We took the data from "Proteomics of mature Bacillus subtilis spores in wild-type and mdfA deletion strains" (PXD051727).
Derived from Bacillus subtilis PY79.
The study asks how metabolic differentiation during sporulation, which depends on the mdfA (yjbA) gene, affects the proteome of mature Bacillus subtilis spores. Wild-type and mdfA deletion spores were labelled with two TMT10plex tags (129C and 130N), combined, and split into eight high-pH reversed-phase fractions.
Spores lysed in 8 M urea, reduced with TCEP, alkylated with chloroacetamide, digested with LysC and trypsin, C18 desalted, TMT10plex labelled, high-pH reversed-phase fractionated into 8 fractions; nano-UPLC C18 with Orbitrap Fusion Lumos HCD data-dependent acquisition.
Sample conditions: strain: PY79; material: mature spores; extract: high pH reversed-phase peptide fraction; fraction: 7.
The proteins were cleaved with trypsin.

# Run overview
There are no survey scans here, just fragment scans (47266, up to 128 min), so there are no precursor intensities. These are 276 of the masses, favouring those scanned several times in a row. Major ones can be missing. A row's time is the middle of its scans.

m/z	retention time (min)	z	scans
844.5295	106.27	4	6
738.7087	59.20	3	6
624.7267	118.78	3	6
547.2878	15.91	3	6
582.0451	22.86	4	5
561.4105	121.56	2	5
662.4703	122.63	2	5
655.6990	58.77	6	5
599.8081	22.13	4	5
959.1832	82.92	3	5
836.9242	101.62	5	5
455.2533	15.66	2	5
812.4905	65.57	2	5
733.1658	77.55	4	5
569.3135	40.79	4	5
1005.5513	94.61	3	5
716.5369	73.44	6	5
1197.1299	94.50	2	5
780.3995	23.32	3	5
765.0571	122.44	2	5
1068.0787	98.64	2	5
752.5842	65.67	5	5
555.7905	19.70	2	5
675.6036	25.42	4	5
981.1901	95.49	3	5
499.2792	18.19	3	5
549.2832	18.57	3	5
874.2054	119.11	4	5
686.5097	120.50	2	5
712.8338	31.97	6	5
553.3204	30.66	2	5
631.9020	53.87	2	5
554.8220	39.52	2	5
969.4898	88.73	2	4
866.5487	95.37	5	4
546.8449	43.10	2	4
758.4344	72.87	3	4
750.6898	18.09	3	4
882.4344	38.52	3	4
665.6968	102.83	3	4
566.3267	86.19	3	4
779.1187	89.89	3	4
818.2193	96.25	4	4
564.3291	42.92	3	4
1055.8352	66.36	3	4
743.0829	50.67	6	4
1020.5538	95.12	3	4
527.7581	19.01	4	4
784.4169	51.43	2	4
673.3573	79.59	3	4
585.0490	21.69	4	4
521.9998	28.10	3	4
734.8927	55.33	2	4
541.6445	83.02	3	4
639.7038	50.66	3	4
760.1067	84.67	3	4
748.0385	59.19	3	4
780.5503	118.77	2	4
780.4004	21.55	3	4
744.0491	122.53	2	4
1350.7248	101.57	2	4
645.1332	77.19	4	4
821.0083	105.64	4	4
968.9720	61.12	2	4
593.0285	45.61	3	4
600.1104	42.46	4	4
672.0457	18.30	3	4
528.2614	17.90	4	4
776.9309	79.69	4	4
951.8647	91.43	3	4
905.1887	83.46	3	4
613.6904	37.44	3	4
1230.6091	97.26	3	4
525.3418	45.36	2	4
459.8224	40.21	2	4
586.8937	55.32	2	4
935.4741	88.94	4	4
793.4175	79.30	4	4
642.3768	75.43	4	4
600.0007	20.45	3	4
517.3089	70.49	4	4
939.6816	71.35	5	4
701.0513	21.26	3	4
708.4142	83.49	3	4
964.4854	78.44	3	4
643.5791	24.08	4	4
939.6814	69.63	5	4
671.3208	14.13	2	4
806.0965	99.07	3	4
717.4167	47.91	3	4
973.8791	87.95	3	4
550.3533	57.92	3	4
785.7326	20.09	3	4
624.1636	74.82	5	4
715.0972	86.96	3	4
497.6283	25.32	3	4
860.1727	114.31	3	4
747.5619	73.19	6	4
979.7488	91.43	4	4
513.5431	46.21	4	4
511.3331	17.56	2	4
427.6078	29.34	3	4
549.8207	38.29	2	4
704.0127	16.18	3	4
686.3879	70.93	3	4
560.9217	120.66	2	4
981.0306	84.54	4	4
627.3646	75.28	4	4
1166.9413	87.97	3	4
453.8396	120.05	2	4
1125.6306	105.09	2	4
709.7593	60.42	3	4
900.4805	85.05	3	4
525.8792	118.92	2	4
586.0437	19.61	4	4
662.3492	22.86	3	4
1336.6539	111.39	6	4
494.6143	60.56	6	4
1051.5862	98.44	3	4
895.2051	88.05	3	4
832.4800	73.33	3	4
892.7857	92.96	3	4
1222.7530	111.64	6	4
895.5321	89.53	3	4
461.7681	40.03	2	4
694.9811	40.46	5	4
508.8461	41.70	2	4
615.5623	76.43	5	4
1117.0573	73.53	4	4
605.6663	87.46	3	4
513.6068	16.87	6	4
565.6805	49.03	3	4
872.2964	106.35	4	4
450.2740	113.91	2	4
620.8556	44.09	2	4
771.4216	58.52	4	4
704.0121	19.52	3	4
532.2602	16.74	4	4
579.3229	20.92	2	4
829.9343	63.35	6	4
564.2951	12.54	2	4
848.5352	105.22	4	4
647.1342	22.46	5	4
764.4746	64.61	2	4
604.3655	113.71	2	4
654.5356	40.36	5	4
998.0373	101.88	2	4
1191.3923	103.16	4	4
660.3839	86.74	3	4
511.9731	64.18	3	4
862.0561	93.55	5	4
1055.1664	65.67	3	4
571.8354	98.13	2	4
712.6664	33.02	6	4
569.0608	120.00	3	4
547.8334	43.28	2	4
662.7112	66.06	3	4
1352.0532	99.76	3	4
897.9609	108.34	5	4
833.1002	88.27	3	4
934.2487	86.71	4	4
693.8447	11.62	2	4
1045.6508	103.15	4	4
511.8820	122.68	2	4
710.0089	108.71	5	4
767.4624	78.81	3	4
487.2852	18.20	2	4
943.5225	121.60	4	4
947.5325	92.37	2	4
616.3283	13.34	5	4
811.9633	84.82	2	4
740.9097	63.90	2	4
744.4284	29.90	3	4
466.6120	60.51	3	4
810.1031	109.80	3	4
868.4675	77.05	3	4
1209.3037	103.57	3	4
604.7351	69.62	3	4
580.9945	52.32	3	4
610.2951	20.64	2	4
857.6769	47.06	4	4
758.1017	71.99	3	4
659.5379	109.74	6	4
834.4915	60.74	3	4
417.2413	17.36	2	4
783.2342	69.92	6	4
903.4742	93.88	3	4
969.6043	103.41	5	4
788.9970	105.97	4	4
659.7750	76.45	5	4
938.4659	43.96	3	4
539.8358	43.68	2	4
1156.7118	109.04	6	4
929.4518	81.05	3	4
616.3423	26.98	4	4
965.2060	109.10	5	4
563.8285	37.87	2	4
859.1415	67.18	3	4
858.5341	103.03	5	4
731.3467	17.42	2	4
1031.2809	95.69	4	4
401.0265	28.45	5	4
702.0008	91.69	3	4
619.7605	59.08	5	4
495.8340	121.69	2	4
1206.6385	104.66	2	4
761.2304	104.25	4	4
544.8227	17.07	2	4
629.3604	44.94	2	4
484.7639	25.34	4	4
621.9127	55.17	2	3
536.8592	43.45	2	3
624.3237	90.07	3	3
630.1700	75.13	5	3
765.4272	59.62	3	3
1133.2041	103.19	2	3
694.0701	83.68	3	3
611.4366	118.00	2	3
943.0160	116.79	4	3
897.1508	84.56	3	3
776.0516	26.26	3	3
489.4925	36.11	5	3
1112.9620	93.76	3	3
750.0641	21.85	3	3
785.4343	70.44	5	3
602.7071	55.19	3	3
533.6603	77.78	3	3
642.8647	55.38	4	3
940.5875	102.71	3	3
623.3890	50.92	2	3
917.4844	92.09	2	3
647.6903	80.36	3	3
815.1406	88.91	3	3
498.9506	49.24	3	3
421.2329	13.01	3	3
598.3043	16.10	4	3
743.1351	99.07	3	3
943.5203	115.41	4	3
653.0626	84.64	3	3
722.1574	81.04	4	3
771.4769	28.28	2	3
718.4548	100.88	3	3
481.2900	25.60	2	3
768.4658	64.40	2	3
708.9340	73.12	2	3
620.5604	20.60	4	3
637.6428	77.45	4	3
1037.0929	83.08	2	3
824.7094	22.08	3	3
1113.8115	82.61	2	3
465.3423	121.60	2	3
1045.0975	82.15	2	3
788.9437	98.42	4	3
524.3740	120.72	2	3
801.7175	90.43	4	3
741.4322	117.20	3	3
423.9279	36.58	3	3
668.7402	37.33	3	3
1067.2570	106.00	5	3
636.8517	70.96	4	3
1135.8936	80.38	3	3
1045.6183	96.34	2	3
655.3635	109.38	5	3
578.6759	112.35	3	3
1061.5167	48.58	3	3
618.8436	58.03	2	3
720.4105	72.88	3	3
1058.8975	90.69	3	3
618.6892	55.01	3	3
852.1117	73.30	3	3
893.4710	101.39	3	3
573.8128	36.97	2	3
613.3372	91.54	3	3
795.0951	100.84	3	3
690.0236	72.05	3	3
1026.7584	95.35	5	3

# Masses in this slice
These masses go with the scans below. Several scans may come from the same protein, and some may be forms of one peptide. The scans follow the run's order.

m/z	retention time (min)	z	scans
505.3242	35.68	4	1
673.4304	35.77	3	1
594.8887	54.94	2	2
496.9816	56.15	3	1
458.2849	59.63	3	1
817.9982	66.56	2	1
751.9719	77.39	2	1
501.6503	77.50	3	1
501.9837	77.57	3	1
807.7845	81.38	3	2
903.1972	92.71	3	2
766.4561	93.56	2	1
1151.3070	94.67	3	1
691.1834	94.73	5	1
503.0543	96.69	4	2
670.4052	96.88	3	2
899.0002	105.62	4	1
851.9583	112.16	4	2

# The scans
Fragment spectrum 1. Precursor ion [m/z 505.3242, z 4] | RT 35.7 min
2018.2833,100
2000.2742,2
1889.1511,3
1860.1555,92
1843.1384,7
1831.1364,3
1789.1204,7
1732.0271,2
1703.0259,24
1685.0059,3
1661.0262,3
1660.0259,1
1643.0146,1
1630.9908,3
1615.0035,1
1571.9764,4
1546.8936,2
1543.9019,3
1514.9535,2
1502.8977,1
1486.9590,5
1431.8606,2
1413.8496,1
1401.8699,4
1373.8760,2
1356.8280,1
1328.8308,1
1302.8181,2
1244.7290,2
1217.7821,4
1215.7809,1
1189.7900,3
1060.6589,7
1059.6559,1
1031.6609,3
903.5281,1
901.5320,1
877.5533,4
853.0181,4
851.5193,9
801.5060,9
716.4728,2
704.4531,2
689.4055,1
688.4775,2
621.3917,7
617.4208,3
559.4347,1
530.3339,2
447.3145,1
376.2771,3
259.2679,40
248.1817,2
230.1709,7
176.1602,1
Explained peaks:
376.28: y1
447.31: y2
617.42: y4
704.45: y5
801.51: y6
1215.78: y8
1302.82: y9
1431.86: y10
716.47: b2
1217.78: b5
1401.87: b7
1514.95: b8
1571.98: b9
1643.01: b10
1413.85: y10-18
559.43: a1
688.48: a2
1189.79: a5
1373.88: a7
1486.96: a8
2018.28: parent
230.17: intact tag
Candidate peptides:
* [+229.1629]-K[+229.1629]ESGK[+229.1629]PSLGAK[+229.1629] [90%]

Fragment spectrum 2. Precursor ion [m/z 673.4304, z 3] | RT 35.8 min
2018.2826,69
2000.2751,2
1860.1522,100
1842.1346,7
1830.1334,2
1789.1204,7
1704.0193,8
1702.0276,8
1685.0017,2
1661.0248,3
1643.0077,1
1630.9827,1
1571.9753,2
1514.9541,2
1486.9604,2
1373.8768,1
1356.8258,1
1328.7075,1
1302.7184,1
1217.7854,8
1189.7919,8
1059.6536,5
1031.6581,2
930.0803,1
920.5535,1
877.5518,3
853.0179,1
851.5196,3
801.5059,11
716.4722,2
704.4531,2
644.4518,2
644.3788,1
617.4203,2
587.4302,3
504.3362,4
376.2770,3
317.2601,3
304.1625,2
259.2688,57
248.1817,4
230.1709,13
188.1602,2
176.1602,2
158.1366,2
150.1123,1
Same neutral mass as scan 1, at another charge and at about the same time. Shared peaks include scan 1's b5, b8, b9, b10, y1, y4, y5 and y6.
Explained peaks:
376.28: y1
504.34: y3
617.42: y4
704.45: y5
801.51: y6
587.43: b1
716.47: b2
1217.79: b5
1514.95: b8
1571.98: b9
1643.01: b10
1189.79: a5
1486.96: a8
2018.28: parent
230.17: intact tag
Candidate peptides:
* [+229.1629]-K[+229.1629]ESGK[+229.1629]PSLGAK[+229.1629] [90%]

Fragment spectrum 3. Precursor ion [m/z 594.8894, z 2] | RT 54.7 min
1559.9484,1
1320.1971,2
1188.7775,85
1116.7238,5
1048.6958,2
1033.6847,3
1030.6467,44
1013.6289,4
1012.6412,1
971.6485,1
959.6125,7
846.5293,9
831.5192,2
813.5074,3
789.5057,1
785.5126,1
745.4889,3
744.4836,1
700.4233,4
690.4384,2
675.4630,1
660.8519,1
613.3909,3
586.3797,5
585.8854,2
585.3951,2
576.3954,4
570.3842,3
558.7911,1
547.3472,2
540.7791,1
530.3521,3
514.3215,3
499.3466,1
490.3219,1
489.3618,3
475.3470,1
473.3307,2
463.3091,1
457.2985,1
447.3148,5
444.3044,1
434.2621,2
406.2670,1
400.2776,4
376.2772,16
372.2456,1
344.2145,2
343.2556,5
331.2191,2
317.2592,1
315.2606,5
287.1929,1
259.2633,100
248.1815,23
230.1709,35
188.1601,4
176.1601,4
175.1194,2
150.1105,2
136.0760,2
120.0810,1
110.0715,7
Explained peaks:
376.28: y1
489.36: y2
576.40: y3
675.46: y4
789.51: y5
846.53: y6
343.26: b1
400.28: b2
514.32: b3
613.39: b4
700.42: b5
813.51: b6
315.26: a1
585.40: a4
785.51: a6
585.89: parent-18^2
586.38: parent-17^2
1188.78: parent
230.17: intact tag
Candidate peptides:
* [+229.1629]-LGNVSLK[+229.1629] [99%]

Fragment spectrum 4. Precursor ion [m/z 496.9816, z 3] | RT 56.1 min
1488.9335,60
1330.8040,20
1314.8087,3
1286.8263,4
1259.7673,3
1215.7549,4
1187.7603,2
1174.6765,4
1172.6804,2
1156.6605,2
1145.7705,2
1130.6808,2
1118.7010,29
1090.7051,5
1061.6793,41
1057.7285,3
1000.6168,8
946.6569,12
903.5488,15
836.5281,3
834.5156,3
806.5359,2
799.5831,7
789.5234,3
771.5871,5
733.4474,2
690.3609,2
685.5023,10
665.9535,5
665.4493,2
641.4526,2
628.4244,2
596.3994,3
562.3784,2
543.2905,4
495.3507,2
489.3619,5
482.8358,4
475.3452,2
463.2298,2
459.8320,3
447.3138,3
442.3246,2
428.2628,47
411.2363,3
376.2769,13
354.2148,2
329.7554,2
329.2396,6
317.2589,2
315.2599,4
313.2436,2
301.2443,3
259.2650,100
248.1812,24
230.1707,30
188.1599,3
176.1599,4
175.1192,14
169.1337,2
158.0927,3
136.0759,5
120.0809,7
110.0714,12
Explained peaks:
175.12: y1
428.26: y4
543.29: y5
690.36: y6
329.24: b1
799.58: b3
946.66: b4
1061.68: b5
1118.70: b6
1215.75: b7
158.09: y1-17
354.21: y3-17
411.24: y4-17
301.24: a1
771.59: a3
1090.71: a6
1187.76: a7
1488.93: parent
733.45: internal K[+229.1629]LFN[+0.9840]
120.08: immonium F
230.17: intact tag
Candidate peptides:
* [+229.1629]-VK[+229.1629]LFN[+0.9840]GPVR [98%]

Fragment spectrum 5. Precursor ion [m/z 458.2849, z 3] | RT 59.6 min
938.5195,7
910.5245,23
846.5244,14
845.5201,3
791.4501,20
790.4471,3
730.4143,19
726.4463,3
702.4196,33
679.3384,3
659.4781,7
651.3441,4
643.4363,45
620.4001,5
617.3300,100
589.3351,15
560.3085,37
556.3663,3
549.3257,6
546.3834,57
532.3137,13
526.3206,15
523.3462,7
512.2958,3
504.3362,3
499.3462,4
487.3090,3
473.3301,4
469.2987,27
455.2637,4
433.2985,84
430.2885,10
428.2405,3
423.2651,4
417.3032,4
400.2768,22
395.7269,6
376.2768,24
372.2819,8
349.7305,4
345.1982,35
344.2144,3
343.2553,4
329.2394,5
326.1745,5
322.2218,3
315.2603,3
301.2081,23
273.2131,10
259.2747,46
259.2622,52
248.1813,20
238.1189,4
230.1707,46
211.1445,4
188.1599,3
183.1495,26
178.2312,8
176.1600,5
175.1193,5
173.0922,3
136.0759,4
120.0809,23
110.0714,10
Explained peaks:
376.28: y1
433.30: y2
546.38: y3
643.44: y4
322.22: y4^2
301.21: b1
400.28: b2
560.31: b3
617.33: b4
730.41: b5
273.21: a1
372.28: a2
532.31: a3
589.34: a4
702.42: a5
183.15: internal LP-28
211.14: internal LP
230.17: intact tag
Candidate peptides:
* [+229.1629]-AVC[+57.0215]GLPLGK[+229.1629] [99%]

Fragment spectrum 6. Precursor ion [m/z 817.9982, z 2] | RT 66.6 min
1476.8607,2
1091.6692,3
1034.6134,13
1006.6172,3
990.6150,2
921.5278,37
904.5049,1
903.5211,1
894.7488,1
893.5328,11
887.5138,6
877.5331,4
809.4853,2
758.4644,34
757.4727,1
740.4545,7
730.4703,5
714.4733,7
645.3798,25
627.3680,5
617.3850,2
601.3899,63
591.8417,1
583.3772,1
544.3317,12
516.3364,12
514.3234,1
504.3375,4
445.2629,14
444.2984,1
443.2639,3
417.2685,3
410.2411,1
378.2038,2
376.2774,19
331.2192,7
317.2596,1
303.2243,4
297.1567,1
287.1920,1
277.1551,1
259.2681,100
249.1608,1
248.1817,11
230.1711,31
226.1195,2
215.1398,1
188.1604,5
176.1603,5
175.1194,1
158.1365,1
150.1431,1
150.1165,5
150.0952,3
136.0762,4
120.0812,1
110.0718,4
Explained peaks:
376.28: y1
504.34: y2
601.39: y3
714.47: y4
877.53: y5
990.62: y6
1091.67: y7
331.22: b1
445.26: b2
544.33: b3
645.38: b4
758.46: b5
921.53: b6
1034.61: b7
583.38: y3-18
627.37: b4-18
740.45: b5-18
903.52: b6-18
904.50: b6-17
303.22: a1
417.27: a2
516.34: a3
617.39: a4
730.47: a5
893.53: a6
1006.62: a7
809.49: parent-17^2
215.14: internal TL
226.12: internal PQ
249.16: internal LY-28
277.16: internal LY
378.20: internal TLY
136.08: immonium Y
230.17: intact tag
Candidate peptides:
* [+229.1629]-TNVTLYIPQK[+229.1629] [99%]

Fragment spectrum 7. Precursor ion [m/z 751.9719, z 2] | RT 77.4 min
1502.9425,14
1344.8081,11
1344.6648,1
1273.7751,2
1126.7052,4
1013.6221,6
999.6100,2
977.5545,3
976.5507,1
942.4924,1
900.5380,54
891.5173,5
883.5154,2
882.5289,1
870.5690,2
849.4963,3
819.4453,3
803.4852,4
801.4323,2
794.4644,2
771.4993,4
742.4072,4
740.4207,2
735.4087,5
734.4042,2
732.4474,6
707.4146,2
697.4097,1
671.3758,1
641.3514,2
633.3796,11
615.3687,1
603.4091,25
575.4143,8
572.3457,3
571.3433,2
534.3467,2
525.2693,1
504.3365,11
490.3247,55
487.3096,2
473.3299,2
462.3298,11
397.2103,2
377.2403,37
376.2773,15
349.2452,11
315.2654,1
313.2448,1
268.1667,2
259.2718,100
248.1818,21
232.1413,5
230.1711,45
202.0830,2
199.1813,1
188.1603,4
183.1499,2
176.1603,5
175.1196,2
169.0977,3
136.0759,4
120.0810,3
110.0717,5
Explained peaks:
376.28: y1
504.34: y2
633.38: y3
732.45: y4
803.49: y5
900.54: y6
1013.62: y7
1126.71: y8
377.24: b1
490.32: b2
603.41: b3
771.50: b5
870.57: b6
999.61: b7
487.31: y2-17
615.37: y3-18
882.53: y6-18
883.52: y6-17
349.25: a1
462.33: a2
575.41: a3
1502.94: parent
169.10: internal PA
268.17: internal PAV
397.21: internal PAVE
525.27: internal PAVEQ
120.08: immonium F
230.17: intact tag
Candidate peptides:
* [+229.1629]-FLIPAVEQK[+229.1629] [99%]

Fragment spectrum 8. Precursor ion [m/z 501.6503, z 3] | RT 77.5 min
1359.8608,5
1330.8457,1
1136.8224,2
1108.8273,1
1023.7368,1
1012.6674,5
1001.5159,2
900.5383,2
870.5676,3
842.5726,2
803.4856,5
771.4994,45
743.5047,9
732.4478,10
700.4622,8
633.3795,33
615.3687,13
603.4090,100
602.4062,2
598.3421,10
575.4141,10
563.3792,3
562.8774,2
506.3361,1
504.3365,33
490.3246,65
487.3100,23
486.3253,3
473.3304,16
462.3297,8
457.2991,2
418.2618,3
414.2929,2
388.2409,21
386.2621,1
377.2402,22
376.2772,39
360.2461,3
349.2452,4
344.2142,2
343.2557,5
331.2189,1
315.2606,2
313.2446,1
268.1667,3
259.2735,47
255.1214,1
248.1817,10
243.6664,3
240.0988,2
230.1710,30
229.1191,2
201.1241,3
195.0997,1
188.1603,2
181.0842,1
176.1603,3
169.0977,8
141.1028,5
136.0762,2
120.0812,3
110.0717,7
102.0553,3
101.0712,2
Same neutral mass as scan 7, in a different charge state and at about the same time. Recurring here: scan 7's b5, b6, y1, y2, y3, y4, y5 and y6.
Explained peaks:
376.28: y1
504.34: y2
633.38: y3
732.45: y4
803.49: y5
900.54: y6
377.24: b1
490.32: b2
603.41: b3
700.46: b4
771.50: b5
870.57: b6
486.33: y2-18
487.31: y2-17
615.37: y3-18
349.25: a1
462.33: a2
575.41: a3
743.50: a5
842.57: a6
141.10: internal PA-28
169.10: internal PA
201.12: internal VE-28
229.12: internal VE
268.17: internal PAV
101.07: immonium Q
102.06: immonium E
120.08: immonium F
230.17: intact tag
Candidate peptides:
* [+229.1629]-FLIPAVEQK[+229.1629] [99%]

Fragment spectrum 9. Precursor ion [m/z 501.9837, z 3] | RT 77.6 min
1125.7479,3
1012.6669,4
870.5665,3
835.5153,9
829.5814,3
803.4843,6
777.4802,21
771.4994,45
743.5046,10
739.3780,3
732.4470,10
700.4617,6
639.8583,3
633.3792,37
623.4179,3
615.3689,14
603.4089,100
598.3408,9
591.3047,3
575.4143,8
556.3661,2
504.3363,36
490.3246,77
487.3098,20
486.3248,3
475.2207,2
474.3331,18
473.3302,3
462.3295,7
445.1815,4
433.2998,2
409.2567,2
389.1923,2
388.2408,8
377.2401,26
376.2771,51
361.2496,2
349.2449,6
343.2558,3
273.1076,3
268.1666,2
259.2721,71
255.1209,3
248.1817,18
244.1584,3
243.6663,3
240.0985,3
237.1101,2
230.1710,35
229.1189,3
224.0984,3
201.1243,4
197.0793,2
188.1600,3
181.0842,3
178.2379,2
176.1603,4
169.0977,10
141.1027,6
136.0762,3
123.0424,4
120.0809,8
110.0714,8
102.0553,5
Explained peaks:
376.28: y1
504.34: y2
633.38: y3
732.45: y4
803.48: y5
377.24: b1
490.32: b2
603.41: b3
700.46: b4
771.50: b5
870.57: b6
486.32: y2-18
487.31: y2-17
244.16: y2-17^2
615.37: y3-18
349.24: a1
462.33: a2
575.41: a3
743.50: a5
141.10: internal PA-28
169.10: internal PA
201.12: internal VE-28
229.12: internal VE
268.17: internal PAV
102.06: immonium E
120.08: immonium F
230.17: intact tag
Candidate peptides:
* [+229.1629]-FLIPAVEQK[+229.1629] with an M+1 precursor [99%]

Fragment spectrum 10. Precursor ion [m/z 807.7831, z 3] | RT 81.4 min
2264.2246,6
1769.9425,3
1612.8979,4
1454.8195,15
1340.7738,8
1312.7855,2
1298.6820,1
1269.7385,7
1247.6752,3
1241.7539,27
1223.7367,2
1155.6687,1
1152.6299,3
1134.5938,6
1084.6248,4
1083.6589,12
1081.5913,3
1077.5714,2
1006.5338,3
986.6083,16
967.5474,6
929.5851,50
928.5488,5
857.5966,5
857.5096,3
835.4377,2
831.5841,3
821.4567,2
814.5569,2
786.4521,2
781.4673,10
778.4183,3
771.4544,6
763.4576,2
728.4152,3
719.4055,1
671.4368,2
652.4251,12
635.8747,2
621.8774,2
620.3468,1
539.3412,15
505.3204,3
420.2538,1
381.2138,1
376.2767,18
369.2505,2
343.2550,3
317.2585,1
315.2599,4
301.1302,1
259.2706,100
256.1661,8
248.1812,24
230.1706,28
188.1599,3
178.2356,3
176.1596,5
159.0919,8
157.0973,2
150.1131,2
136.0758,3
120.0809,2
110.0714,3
Explained peaks:
376.28: y1
539.34: y2
652.43: y3
781.47: y4
967.55: y5
1081.59: y6
1152.63: y7
343.26: b1
814.56: b3
929.59: b4
986.61: b5
1083.66: b6
1269.74: b7
1340.77: b8
1454.82: b9
1769.94: b11
763.46: y4-18
719.41: b9-17^2
315.26: a1
1312.79: a8
301.13: internal NW
136.08: immonium Y
159.09: immonium W
230.17: intact tag
Candidate peptides:
* [+229.1629]-LK[+229.1629]NDGPWANWELYK[+229.1629] [90%]

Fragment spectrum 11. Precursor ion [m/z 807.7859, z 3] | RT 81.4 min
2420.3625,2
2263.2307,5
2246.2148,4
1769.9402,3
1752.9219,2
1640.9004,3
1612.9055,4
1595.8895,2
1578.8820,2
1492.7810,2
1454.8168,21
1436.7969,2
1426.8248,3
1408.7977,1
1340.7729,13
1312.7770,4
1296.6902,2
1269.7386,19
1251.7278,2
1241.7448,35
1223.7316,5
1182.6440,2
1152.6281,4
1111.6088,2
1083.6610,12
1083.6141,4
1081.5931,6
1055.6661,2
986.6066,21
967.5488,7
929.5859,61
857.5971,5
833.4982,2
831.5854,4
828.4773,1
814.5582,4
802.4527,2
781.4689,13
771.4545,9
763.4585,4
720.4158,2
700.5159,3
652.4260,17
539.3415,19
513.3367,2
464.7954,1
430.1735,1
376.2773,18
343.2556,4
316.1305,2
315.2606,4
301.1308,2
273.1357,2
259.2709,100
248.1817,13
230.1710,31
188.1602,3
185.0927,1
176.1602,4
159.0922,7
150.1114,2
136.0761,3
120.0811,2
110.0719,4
The same precursor as scan 10 and at about the same time. Shared peaks include scan 10's b11, y1, y2, y3, y4, y5, y6 and y7.
Explained peaks:
376.28: y1
539.34: y2
652.43: y3
781.47: y4
967.55: y5
1081.59: y6
1152.63: y7
1492.78: y10
343.26: b1
700.52: b2
814.56: b3
929.59: b4
986.61: b5
1083.66: b6
1269.74: b7
1340.77: b8
1454.82: b9
1640.90: b10
1769.94: b11
763.46: y4-18
1251.73: b7-18
1752.92: b11-17
315.26: a1
1055.67: a6
1241.74: a7
1312.78: a8
1426.82: a9
1612.91: a10
273.14: internal NW-28
301.13: internal NW
316.13: internal WE
430.17: internal NWE
136.08: immonium Y
159.09: immonium W
230.17: intact tag
Candidate peptides:
* [+229.1629]-LK[+229.1629]NDGPWANWELYK[+229.1629] [99%]

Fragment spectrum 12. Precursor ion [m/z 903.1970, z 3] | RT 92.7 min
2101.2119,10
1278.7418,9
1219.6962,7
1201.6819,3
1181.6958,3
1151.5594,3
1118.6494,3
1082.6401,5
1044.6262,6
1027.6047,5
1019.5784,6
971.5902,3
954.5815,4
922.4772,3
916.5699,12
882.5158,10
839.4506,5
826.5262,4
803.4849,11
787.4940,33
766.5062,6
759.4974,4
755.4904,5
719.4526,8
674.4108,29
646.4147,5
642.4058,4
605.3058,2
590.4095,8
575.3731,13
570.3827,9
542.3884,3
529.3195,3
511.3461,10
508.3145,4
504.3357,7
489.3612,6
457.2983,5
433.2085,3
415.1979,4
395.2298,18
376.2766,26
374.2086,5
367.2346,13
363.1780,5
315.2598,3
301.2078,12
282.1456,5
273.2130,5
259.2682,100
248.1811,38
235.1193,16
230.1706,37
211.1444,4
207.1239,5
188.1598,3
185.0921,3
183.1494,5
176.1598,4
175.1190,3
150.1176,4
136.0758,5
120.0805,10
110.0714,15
Explained peaks:
376.28: y1
504.34: y2
575.37: y3
803.48: y5
916.57: y6
1044.63: y7
1181.70: y8
1278.74: y9
301.21: b1
511.35: b3
674.41: b4
787.49: b5
1118.65: b8
1219.70: b9
1027.60: y7-17
1201.68: b9-18
273.21: a1
646.41: a4
759.50: a5
363.18: internal PHQ
374.21: internal PLY
433.21: internal PSFT
605.31: internal PHQLE
110.07: immonium H
120.08: immonium F
136.08: immonium Y
230.17: intact tag
Candidate peptides:
* [+229.1629]-APLYLPSFTPLPHQLEVAQK[+229.1629] [90%]

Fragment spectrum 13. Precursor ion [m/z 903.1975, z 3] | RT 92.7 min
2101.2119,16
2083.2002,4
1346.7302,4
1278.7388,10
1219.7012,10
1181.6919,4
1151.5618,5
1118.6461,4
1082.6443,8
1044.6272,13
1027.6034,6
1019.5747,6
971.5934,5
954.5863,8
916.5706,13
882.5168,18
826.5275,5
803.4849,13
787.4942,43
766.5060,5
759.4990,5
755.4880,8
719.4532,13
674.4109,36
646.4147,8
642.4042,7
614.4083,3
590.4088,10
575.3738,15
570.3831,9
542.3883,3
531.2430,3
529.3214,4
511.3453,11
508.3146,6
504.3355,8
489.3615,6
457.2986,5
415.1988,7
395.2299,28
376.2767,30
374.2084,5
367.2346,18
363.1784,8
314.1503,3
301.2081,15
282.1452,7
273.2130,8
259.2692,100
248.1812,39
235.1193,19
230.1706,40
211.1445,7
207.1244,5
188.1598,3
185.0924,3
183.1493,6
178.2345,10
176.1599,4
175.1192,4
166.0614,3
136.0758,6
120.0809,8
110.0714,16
The same precursor as scan 12 and at about the same time. Shared peaks include that scan's y1, y2, y3, y5, y6, y7, y8 and y9.
Explained peaks:
376.28: y1
504.34: y2
575.37: y3
803.48: y5
916.57: y6
1044.63: y7
1181.69: y8
1278.74: y9
301.21: b1
511.35: b3
674.41: b4
787.49: b5
1118.65: b8
1219.70: b9
1027.60: y7-17
273.21: a1
646.41: a4
759.50: a5
363.18: internal PHQ
374.21: internal PLY
110.07: immonium H
120.08: immonium F
136.08: immonium Y
230.17: intact tag
Candidate peptides:
* [+229.1629]-APLYLPSFTPLPHQLEVAQK[+229.1629] [90%]

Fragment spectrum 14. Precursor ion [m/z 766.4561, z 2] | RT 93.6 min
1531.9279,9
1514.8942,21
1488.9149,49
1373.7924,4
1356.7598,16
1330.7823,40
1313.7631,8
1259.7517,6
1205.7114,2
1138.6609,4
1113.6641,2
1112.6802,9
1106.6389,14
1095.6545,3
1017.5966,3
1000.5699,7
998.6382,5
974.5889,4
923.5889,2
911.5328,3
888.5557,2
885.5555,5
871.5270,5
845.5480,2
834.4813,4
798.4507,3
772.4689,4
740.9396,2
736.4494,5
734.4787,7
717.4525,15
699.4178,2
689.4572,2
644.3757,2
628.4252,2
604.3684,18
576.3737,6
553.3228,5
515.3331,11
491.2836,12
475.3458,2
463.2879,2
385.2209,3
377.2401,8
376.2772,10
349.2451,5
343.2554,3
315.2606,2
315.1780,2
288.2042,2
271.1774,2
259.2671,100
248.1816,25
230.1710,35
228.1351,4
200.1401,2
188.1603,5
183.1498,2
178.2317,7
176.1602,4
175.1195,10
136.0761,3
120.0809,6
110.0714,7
Explained peaks: nothing assigned
Candidate peptides: unassigned

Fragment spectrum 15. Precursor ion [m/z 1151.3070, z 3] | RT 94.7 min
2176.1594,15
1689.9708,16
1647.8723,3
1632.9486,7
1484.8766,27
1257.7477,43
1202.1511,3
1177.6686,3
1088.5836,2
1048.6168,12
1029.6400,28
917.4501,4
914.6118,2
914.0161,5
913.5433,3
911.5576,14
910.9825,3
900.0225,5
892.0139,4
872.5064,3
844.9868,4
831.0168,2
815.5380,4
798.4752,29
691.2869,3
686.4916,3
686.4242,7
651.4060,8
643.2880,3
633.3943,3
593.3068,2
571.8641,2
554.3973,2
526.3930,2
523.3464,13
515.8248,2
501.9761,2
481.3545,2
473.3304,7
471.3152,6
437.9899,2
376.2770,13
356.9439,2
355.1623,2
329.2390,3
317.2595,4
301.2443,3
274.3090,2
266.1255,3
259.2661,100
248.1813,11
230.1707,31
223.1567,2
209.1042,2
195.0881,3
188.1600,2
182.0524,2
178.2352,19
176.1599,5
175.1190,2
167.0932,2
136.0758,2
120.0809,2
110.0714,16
Explained peaks:
376.28: y1
523.35: y2
651.41: y3
798.48: y4
911.56: y5
1048.62: y6
329.24: b1
686.49: b2
815.54: b3
914.61: b4
1029.64: b5
571.86: b6^2
1257.75: b7
1484.88: b9
844.99: b11^2
633.39: y3-18
301.24: a1
167.09: internal GH-28
195.09: internal GH
209.10: internal HA
266.13: internal QH
110.07: immonium H
120.08: immonium F
136.08: immonium Y
230.17: intact tag
Candidate peptides:
* [+229.1629]-VK[+229.1629]EVDLDLNFGHAYDVQHIFQFK[+229.1629] with an M+2 precursor [70%]
* [+229.1629]-VK[+229.1629]EVDLDLN[+0.9840]FGHAYDVQHIFQFK[+229.1629] with an M+1 precursor [15%]
* [+229.1629]-VK[+229.1629]EVDLDLNFGHAYDVQ[+0.9840]HIFQFK[+229.1629] with an M+1 precursor [10%]

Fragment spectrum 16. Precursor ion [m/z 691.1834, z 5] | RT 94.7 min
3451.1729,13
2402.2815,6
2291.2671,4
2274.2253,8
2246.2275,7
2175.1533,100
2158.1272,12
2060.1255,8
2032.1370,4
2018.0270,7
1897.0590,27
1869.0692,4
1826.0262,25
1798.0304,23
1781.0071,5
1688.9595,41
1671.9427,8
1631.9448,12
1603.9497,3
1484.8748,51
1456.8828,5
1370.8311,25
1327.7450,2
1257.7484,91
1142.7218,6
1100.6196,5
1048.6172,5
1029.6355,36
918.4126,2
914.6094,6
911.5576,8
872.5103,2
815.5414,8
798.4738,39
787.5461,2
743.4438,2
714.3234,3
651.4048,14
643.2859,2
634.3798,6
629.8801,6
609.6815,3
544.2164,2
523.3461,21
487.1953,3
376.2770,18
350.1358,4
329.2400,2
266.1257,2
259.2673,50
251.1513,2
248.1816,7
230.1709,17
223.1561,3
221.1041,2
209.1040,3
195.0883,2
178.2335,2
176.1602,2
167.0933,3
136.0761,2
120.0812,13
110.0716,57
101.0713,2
Explained peaks:
376.28: y1
523.35: y2
651.40: y3
798.47: y4
911.56: y5
1048.62: y6
329.24: b1
815.54: b3
914.61: b4
1029.64: b5
1142.72: b6
1257.75: b7
1370.83: b8
1484.87: b9
1631.94: b10
1688.96: b11
1826.03: b12
1897.06: b13
2060.13: b14
2175.15: b15
2274.23: b16
2402.28: b17
634.38: y3-17
1671.94: b11-17
2158.13: b15-17
787.55: a3
1456.88: a9
1603.95: a10
1798.03: a12
1869.07: a13
2032.14: a14
2246.23: a16
167.09: internal GH-28
195.09: internal GH
209.10: internal HA
223.16: internal HI-28
251.15: internal HI
266.13: internal QH
350.14: internal AYD
487.20: internal HAYD
101.07: immonium Q
110.07: immonium H
120.08: immonium F
136.08: immonium Y
230.17: intact tag
Candidate peptides:
* [+229.1629]-VK[+229.1629]EVDLDLNFGHAYDVQHIFQFK[+229.1629] with an M+2 precursor [99%]

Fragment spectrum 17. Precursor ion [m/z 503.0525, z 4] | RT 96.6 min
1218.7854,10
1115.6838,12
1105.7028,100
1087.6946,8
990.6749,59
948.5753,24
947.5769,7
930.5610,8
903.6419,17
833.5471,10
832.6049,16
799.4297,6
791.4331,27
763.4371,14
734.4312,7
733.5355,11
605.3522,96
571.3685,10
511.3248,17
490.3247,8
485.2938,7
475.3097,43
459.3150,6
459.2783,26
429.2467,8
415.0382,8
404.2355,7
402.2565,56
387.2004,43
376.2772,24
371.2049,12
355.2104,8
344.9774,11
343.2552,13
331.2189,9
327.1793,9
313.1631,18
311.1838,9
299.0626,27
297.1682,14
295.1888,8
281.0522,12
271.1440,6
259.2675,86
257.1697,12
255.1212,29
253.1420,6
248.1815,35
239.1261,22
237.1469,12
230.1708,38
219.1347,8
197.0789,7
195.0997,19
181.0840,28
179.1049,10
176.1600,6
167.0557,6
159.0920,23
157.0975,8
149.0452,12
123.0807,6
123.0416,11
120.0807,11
Explained peaks:
376.28: y1
733.54: y2
832.60: y3
903.64: y4
990.67: y5
1105.70: y6
1218.79: y7
343.26: b1
490.32: b2
605.35: b3
791.43: b4
1087.69: y6-18
763.44: a4
120.08: immonium F
159.09: immonium W
230.17: intact tag
Candidate peptides:
* [+229.1629]-LFDWIDSAVK[+229.1629]K[+229.1629] [90%]

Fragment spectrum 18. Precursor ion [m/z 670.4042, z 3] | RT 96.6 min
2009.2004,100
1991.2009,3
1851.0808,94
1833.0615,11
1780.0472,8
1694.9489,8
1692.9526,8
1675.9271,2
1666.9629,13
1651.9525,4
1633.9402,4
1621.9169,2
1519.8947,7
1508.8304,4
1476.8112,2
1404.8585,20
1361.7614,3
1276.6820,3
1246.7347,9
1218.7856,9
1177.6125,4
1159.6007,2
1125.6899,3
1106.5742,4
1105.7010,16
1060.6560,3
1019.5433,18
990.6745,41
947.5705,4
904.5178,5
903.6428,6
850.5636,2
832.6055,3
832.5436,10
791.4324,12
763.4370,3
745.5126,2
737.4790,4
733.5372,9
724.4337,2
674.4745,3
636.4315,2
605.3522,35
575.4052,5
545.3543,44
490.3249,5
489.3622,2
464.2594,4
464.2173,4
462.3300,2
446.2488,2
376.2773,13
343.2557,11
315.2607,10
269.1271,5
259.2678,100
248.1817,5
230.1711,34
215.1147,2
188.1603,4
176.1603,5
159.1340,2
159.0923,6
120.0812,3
The same neutral mass as scan 17, at another charge and at about the same time. Recurring here: scan 17's b4, y1, y2, y3, y4, y5, y6 and y7.
Explained peaks:
376.28: y1
733.54: y2
832.61: y3
903.64: y4
990.67: y5
1105.70: y6
1218.79: y7
1404.86: y8
1519.89: y9
1666.96: y10
343.26: b1
490.32: b2
605.35: b3
791.43: b4
904.52: b5
1019.54: b6
1106.57: b7
1177.61: b8
1276.68: b9
1633.94: b10
1159.60: b8-18
315.26: a1
462.33: a2
763.44: a4
2009.20: parent
120.08: immonium F
159.09: immonium W
230.17: intact tag
Candidate peptides:
* [+229.1629]-LFDWIDSAVK[+229.1629]K[+229.1629] [99%]

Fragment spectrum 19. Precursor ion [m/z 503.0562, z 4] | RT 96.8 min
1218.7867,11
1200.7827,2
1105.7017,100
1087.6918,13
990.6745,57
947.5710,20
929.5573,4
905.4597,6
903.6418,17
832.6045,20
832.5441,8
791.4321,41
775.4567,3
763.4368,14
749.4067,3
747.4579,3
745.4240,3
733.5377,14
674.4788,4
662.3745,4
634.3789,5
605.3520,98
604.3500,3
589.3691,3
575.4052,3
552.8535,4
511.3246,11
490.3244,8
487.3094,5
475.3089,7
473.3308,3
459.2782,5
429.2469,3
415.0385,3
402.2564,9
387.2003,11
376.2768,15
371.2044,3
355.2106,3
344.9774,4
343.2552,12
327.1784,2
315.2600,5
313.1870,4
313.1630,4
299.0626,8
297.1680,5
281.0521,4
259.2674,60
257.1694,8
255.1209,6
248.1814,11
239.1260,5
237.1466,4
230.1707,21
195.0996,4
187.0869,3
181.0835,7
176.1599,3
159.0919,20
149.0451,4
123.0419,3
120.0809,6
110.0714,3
The same neutral mass as scan 18, at another charge and at about the same time. Shared peaks include scan 18's b4, y1, y2, y3, y4, y5, y6 and y7.
Explained peaks:
376.28: y1
733.54: y2
832.60: y3
903.64: y4
990.67: y5
1105.70: y6
1218.79: y7
343.26: b1
490.32: b2
605.35: b3
791.43: b4
1087.69: y6-18
1200.78: y7-18
315.26: a1
763.44: a4
120.08: immonium F
159.09: immonium W
230.17: intact tag
Candidate peptides:
* [+229.1629]-LFDWIDSAVK[+229.1629]K[+229.1629] [99%]

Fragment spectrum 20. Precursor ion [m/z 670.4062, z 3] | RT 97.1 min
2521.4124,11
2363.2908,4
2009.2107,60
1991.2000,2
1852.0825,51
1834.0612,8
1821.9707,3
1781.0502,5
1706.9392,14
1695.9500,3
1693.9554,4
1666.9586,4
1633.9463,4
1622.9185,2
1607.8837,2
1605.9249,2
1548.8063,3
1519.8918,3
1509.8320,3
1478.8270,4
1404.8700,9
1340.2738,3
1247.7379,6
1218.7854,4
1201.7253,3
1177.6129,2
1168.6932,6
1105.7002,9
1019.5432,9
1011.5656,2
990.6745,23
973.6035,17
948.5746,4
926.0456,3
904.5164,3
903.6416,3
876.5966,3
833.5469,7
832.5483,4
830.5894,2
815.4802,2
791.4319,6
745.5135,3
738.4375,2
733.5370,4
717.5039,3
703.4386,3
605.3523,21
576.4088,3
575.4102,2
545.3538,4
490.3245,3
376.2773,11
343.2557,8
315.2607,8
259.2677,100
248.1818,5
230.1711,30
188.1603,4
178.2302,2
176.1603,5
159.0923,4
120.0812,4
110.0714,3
Same neutral mass as scan 19, at another charge and at about the same time. Shared peaks include scan 19's b3, b4, y1, y2, y4, y5, y6 and y7.
Explained peaks:
376.28: y1
733.54: y2
903.64: y4
990.67: y5
1105.70: y6
1218.79: y7
1404.87: y8
1519.89: y9
1666.96: y10
343.26: b1
490.32: b2
605.35: b3
791.43: b4
904.52: b5
1019.54: b6
1177.61: b8
1633.95: b10
315.26: a1
2009.21: parent
120.08: immonium F
159.09: immonium W
230.17: intact tag
Candidate peptides:
* [+229.1629]-LFDWIDSAVK[+229.1629]K[+229.1629] [99%]

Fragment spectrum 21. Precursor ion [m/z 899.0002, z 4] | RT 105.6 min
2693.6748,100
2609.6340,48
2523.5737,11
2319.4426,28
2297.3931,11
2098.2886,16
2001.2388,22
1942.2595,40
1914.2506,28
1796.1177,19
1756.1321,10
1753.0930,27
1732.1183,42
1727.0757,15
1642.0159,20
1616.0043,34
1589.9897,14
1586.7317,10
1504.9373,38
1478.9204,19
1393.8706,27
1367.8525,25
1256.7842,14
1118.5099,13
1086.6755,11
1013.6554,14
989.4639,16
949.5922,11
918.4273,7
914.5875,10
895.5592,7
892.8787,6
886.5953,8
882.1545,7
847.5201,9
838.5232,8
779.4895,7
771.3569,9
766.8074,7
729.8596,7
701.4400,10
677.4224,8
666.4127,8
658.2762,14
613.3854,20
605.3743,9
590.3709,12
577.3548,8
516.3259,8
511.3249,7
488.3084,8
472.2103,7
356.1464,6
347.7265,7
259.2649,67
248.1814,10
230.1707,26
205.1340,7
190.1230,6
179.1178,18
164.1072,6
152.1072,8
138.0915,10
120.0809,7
Explained peaks:
472.21: y3
658.28: y5
771.36: y6
918.43: y7
989.46: y8
1118.51: y9
1586.73: y13
1796.12: b9
914.59: b4-64
1013.66: b5-64
1732.12: b9-64
1942.26: b11-64
2297.39: b14-64
120.08: immonium F
230.17: intact tag
Candidate peptides:
* [+229.1629]-M[+15.9949]K[+229.1629]PFVFITK[+229.1629]PIPEEIEAFIGEHC[+57.0215]R with an M+1 precursor [85%]

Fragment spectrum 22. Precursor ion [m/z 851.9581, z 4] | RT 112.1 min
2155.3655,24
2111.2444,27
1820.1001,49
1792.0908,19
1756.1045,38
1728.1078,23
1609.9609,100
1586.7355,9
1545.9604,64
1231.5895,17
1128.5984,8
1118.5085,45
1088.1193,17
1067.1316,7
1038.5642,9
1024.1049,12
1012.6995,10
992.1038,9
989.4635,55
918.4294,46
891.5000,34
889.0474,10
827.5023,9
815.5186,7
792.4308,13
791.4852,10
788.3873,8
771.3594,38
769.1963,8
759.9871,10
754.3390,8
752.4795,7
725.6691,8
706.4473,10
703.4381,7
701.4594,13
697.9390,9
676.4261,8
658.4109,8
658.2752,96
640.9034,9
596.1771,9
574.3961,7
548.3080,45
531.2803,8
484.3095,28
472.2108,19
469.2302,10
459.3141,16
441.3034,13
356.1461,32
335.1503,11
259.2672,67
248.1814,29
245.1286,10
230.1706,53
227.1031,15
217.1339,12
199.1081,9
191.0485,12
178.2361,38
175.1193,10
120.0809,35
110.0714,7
Explained peaks:
175.12: y1
335.15: y2
472.21: y3
658.28: y5
771.36: y6
918.43: y7
989.46: y8
1118.51: y9
1231.59: y10
1586.74: y13
754.34: y6-17
356.15: internal PEE
469.23: internal IPEE
701.46: internal K[+229.1629]PFV
110.07: immonium H
120.08: immonium F
230.17: intact tag
Candidate peptides:
* [+42.0106]-M[+15.9949]K[+229.1629]PFVFITK[+229.1629]PIPEEIEAFIGEHC[+57.0215]R [90%]

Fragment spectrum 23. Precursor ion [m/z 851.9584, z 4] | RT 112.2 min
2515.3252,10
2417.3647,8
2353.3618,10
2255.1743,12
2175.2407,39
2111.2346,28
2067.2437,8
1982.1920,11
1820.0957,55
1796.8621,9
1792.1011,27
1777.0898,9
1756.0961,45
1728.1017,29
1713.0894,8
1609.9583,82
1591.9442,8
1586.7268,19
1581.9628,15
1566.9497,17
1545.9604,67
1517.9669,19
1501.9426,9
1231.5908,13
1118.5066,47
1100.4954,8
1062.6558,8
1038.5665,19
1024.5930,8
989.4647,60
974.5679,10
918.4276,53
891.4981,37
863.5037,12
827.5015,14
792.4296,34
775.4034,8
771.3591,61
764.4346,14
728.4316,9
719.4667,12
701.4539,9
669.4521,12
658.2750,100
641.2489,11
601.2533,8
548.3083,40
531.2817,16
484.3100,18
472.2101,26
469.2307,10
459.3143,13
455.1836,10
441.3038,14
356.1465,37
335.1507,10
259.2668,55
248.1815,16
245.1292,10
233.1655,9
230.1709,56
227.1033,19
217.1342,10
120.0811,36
Same precursor as scan 22 and at about the same time. Recurring here: that scan's y3, y5, y6, y7, y8, y9, y10 and y13.
Explained peaks:
335.15: y2
472.21: y3
601.25: y4
658.28: y5
771.36: y6
918.43: y7
989.46: y8
1118.51: y9
1231.59: y10
1586.73: y13
1796.86: y15
2255.17: y17
2515.33: y19
455.18: y3-17
641.25: y5-17
1100.50: y9-18
1591.94: b9-17
356.15: internal PEE
469.23: internal IPEE
669.45: internal ITK[+229.1629]P
701.45: internal K[+229.1629]PFV
719.47: internal FITK[+229.1629]
120.08: immonium F
230.17: intact tag
Candidate peptides:
* [+42.0106]-M[+15.9949]K[+229.1629]PFVFITK[+229.1629]PIPEEIEAFIGEHC[+57.0215]R [99%]

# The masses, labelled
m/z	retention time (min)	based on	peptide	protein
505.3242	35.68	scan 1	[+229.1629]-K[+229.1629]ESGK[+229.1629]PSLGAK[+229.1629]	yvlB
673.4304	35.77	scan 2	[+229.1629]-K[+229.1629]ESGK[+229.1629]PSLGAK[+229.1629]	yvlB
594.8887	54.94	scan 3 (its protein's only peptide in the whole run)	[+229.1629]-LGNVSLK[+229.1629]	recO (rests on one peptide)
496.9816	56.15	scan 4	[+229.1629]-VK[+229.1629]LFN[+0.9840]GPVR	yvlB
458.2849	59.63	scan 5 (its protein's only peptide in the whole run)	[+229.1629]-AVC[+57.0215]GLPLGK[+229.1629]	purK (rests on one peptide)
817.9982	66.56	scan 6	[+229.1629]-TNVTLYIPQK[+229.1629]	yvlB
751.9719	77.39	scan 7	[+229.1629]-FLIPAVEQK[+229.1629]	yqhH
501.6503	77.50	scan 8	[+229.1629]-FLIPAVEQK[+229.1629]	yqhH
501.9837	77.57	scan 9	[+229.1629]-FLIPAVEQK[+229.1629] with an M+1 precursor	yqhH
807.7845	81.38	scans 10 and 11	[+229.1629]-LK[+229.1629]NDGPWANWELYK[+229.1629]	yqhH
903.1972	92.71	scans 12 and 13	[+229.1629]-APLYLPSFTPLPHQLEVAQK[+229.1629]	yqhH
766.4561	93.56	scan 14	unlabelled	-
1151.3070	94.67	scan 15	[+229.1629]-VK[+229.1629]EVDLDLNFGHAYDVQHIFQFK[+229.1629] with an M+2 precursor (uncertain)	yvlB
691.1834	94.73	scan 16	[+229.1629]-VK[+229.1629]EVDLDLNFGHAYDVQHIFQFK[+229.1629] with an M+2 precursor	yvlB
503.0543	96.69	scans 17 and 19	[+229.1629]-LFDWIDSAVK[+229.1629]K[+229.1629]	yvlB
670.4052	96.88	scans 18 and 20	[+229.1629]-LFDWIDSAVK[+229.1629]K[+229.1629]	yvlB
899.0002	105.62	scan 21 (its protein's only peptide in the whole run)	[+229.1629]-M[+15.9949]K[+229.1629]PFVFITK[+229.1629]PIPEEIEAFIGEHC[+57.0215]R with an M+1 precursor	Glyoxylate reductase / Glyoxylate reductase / Hydroxypyruvate reductase (A0AAP1E3X5) (rests on one peptide)
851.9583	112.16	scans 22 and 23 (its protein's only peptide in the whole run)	[+42.0106]-M[+15.9949]K[+229.1629]PFVFITK[+229.1629]PIPEEIEAFIGEHC[+57.0215]R	Glyoxylate reductase / Glyoxylate reductase / Hydroxypyruvate reductase (A0AAP1E3X5) (rests on one peptide)

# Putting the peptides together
- Scans 1, 2, 4, 6, 15, 16, 17, 18, 19 and 20: 5 peptides of Uncharacterized protein YvlB (yvlB, O34628). These scans cover residues 59-103, 174-183 and 190-198 of its 365 residues.
- Scans 7, 8, 9, 10, 11, 12 and 13: 3 peptides of Uncharacterized ATP-dependent helicase YqhH (yqhH, P54509). These scans cover residues 19-32, 51-70 and 129-137 of its 557 residues.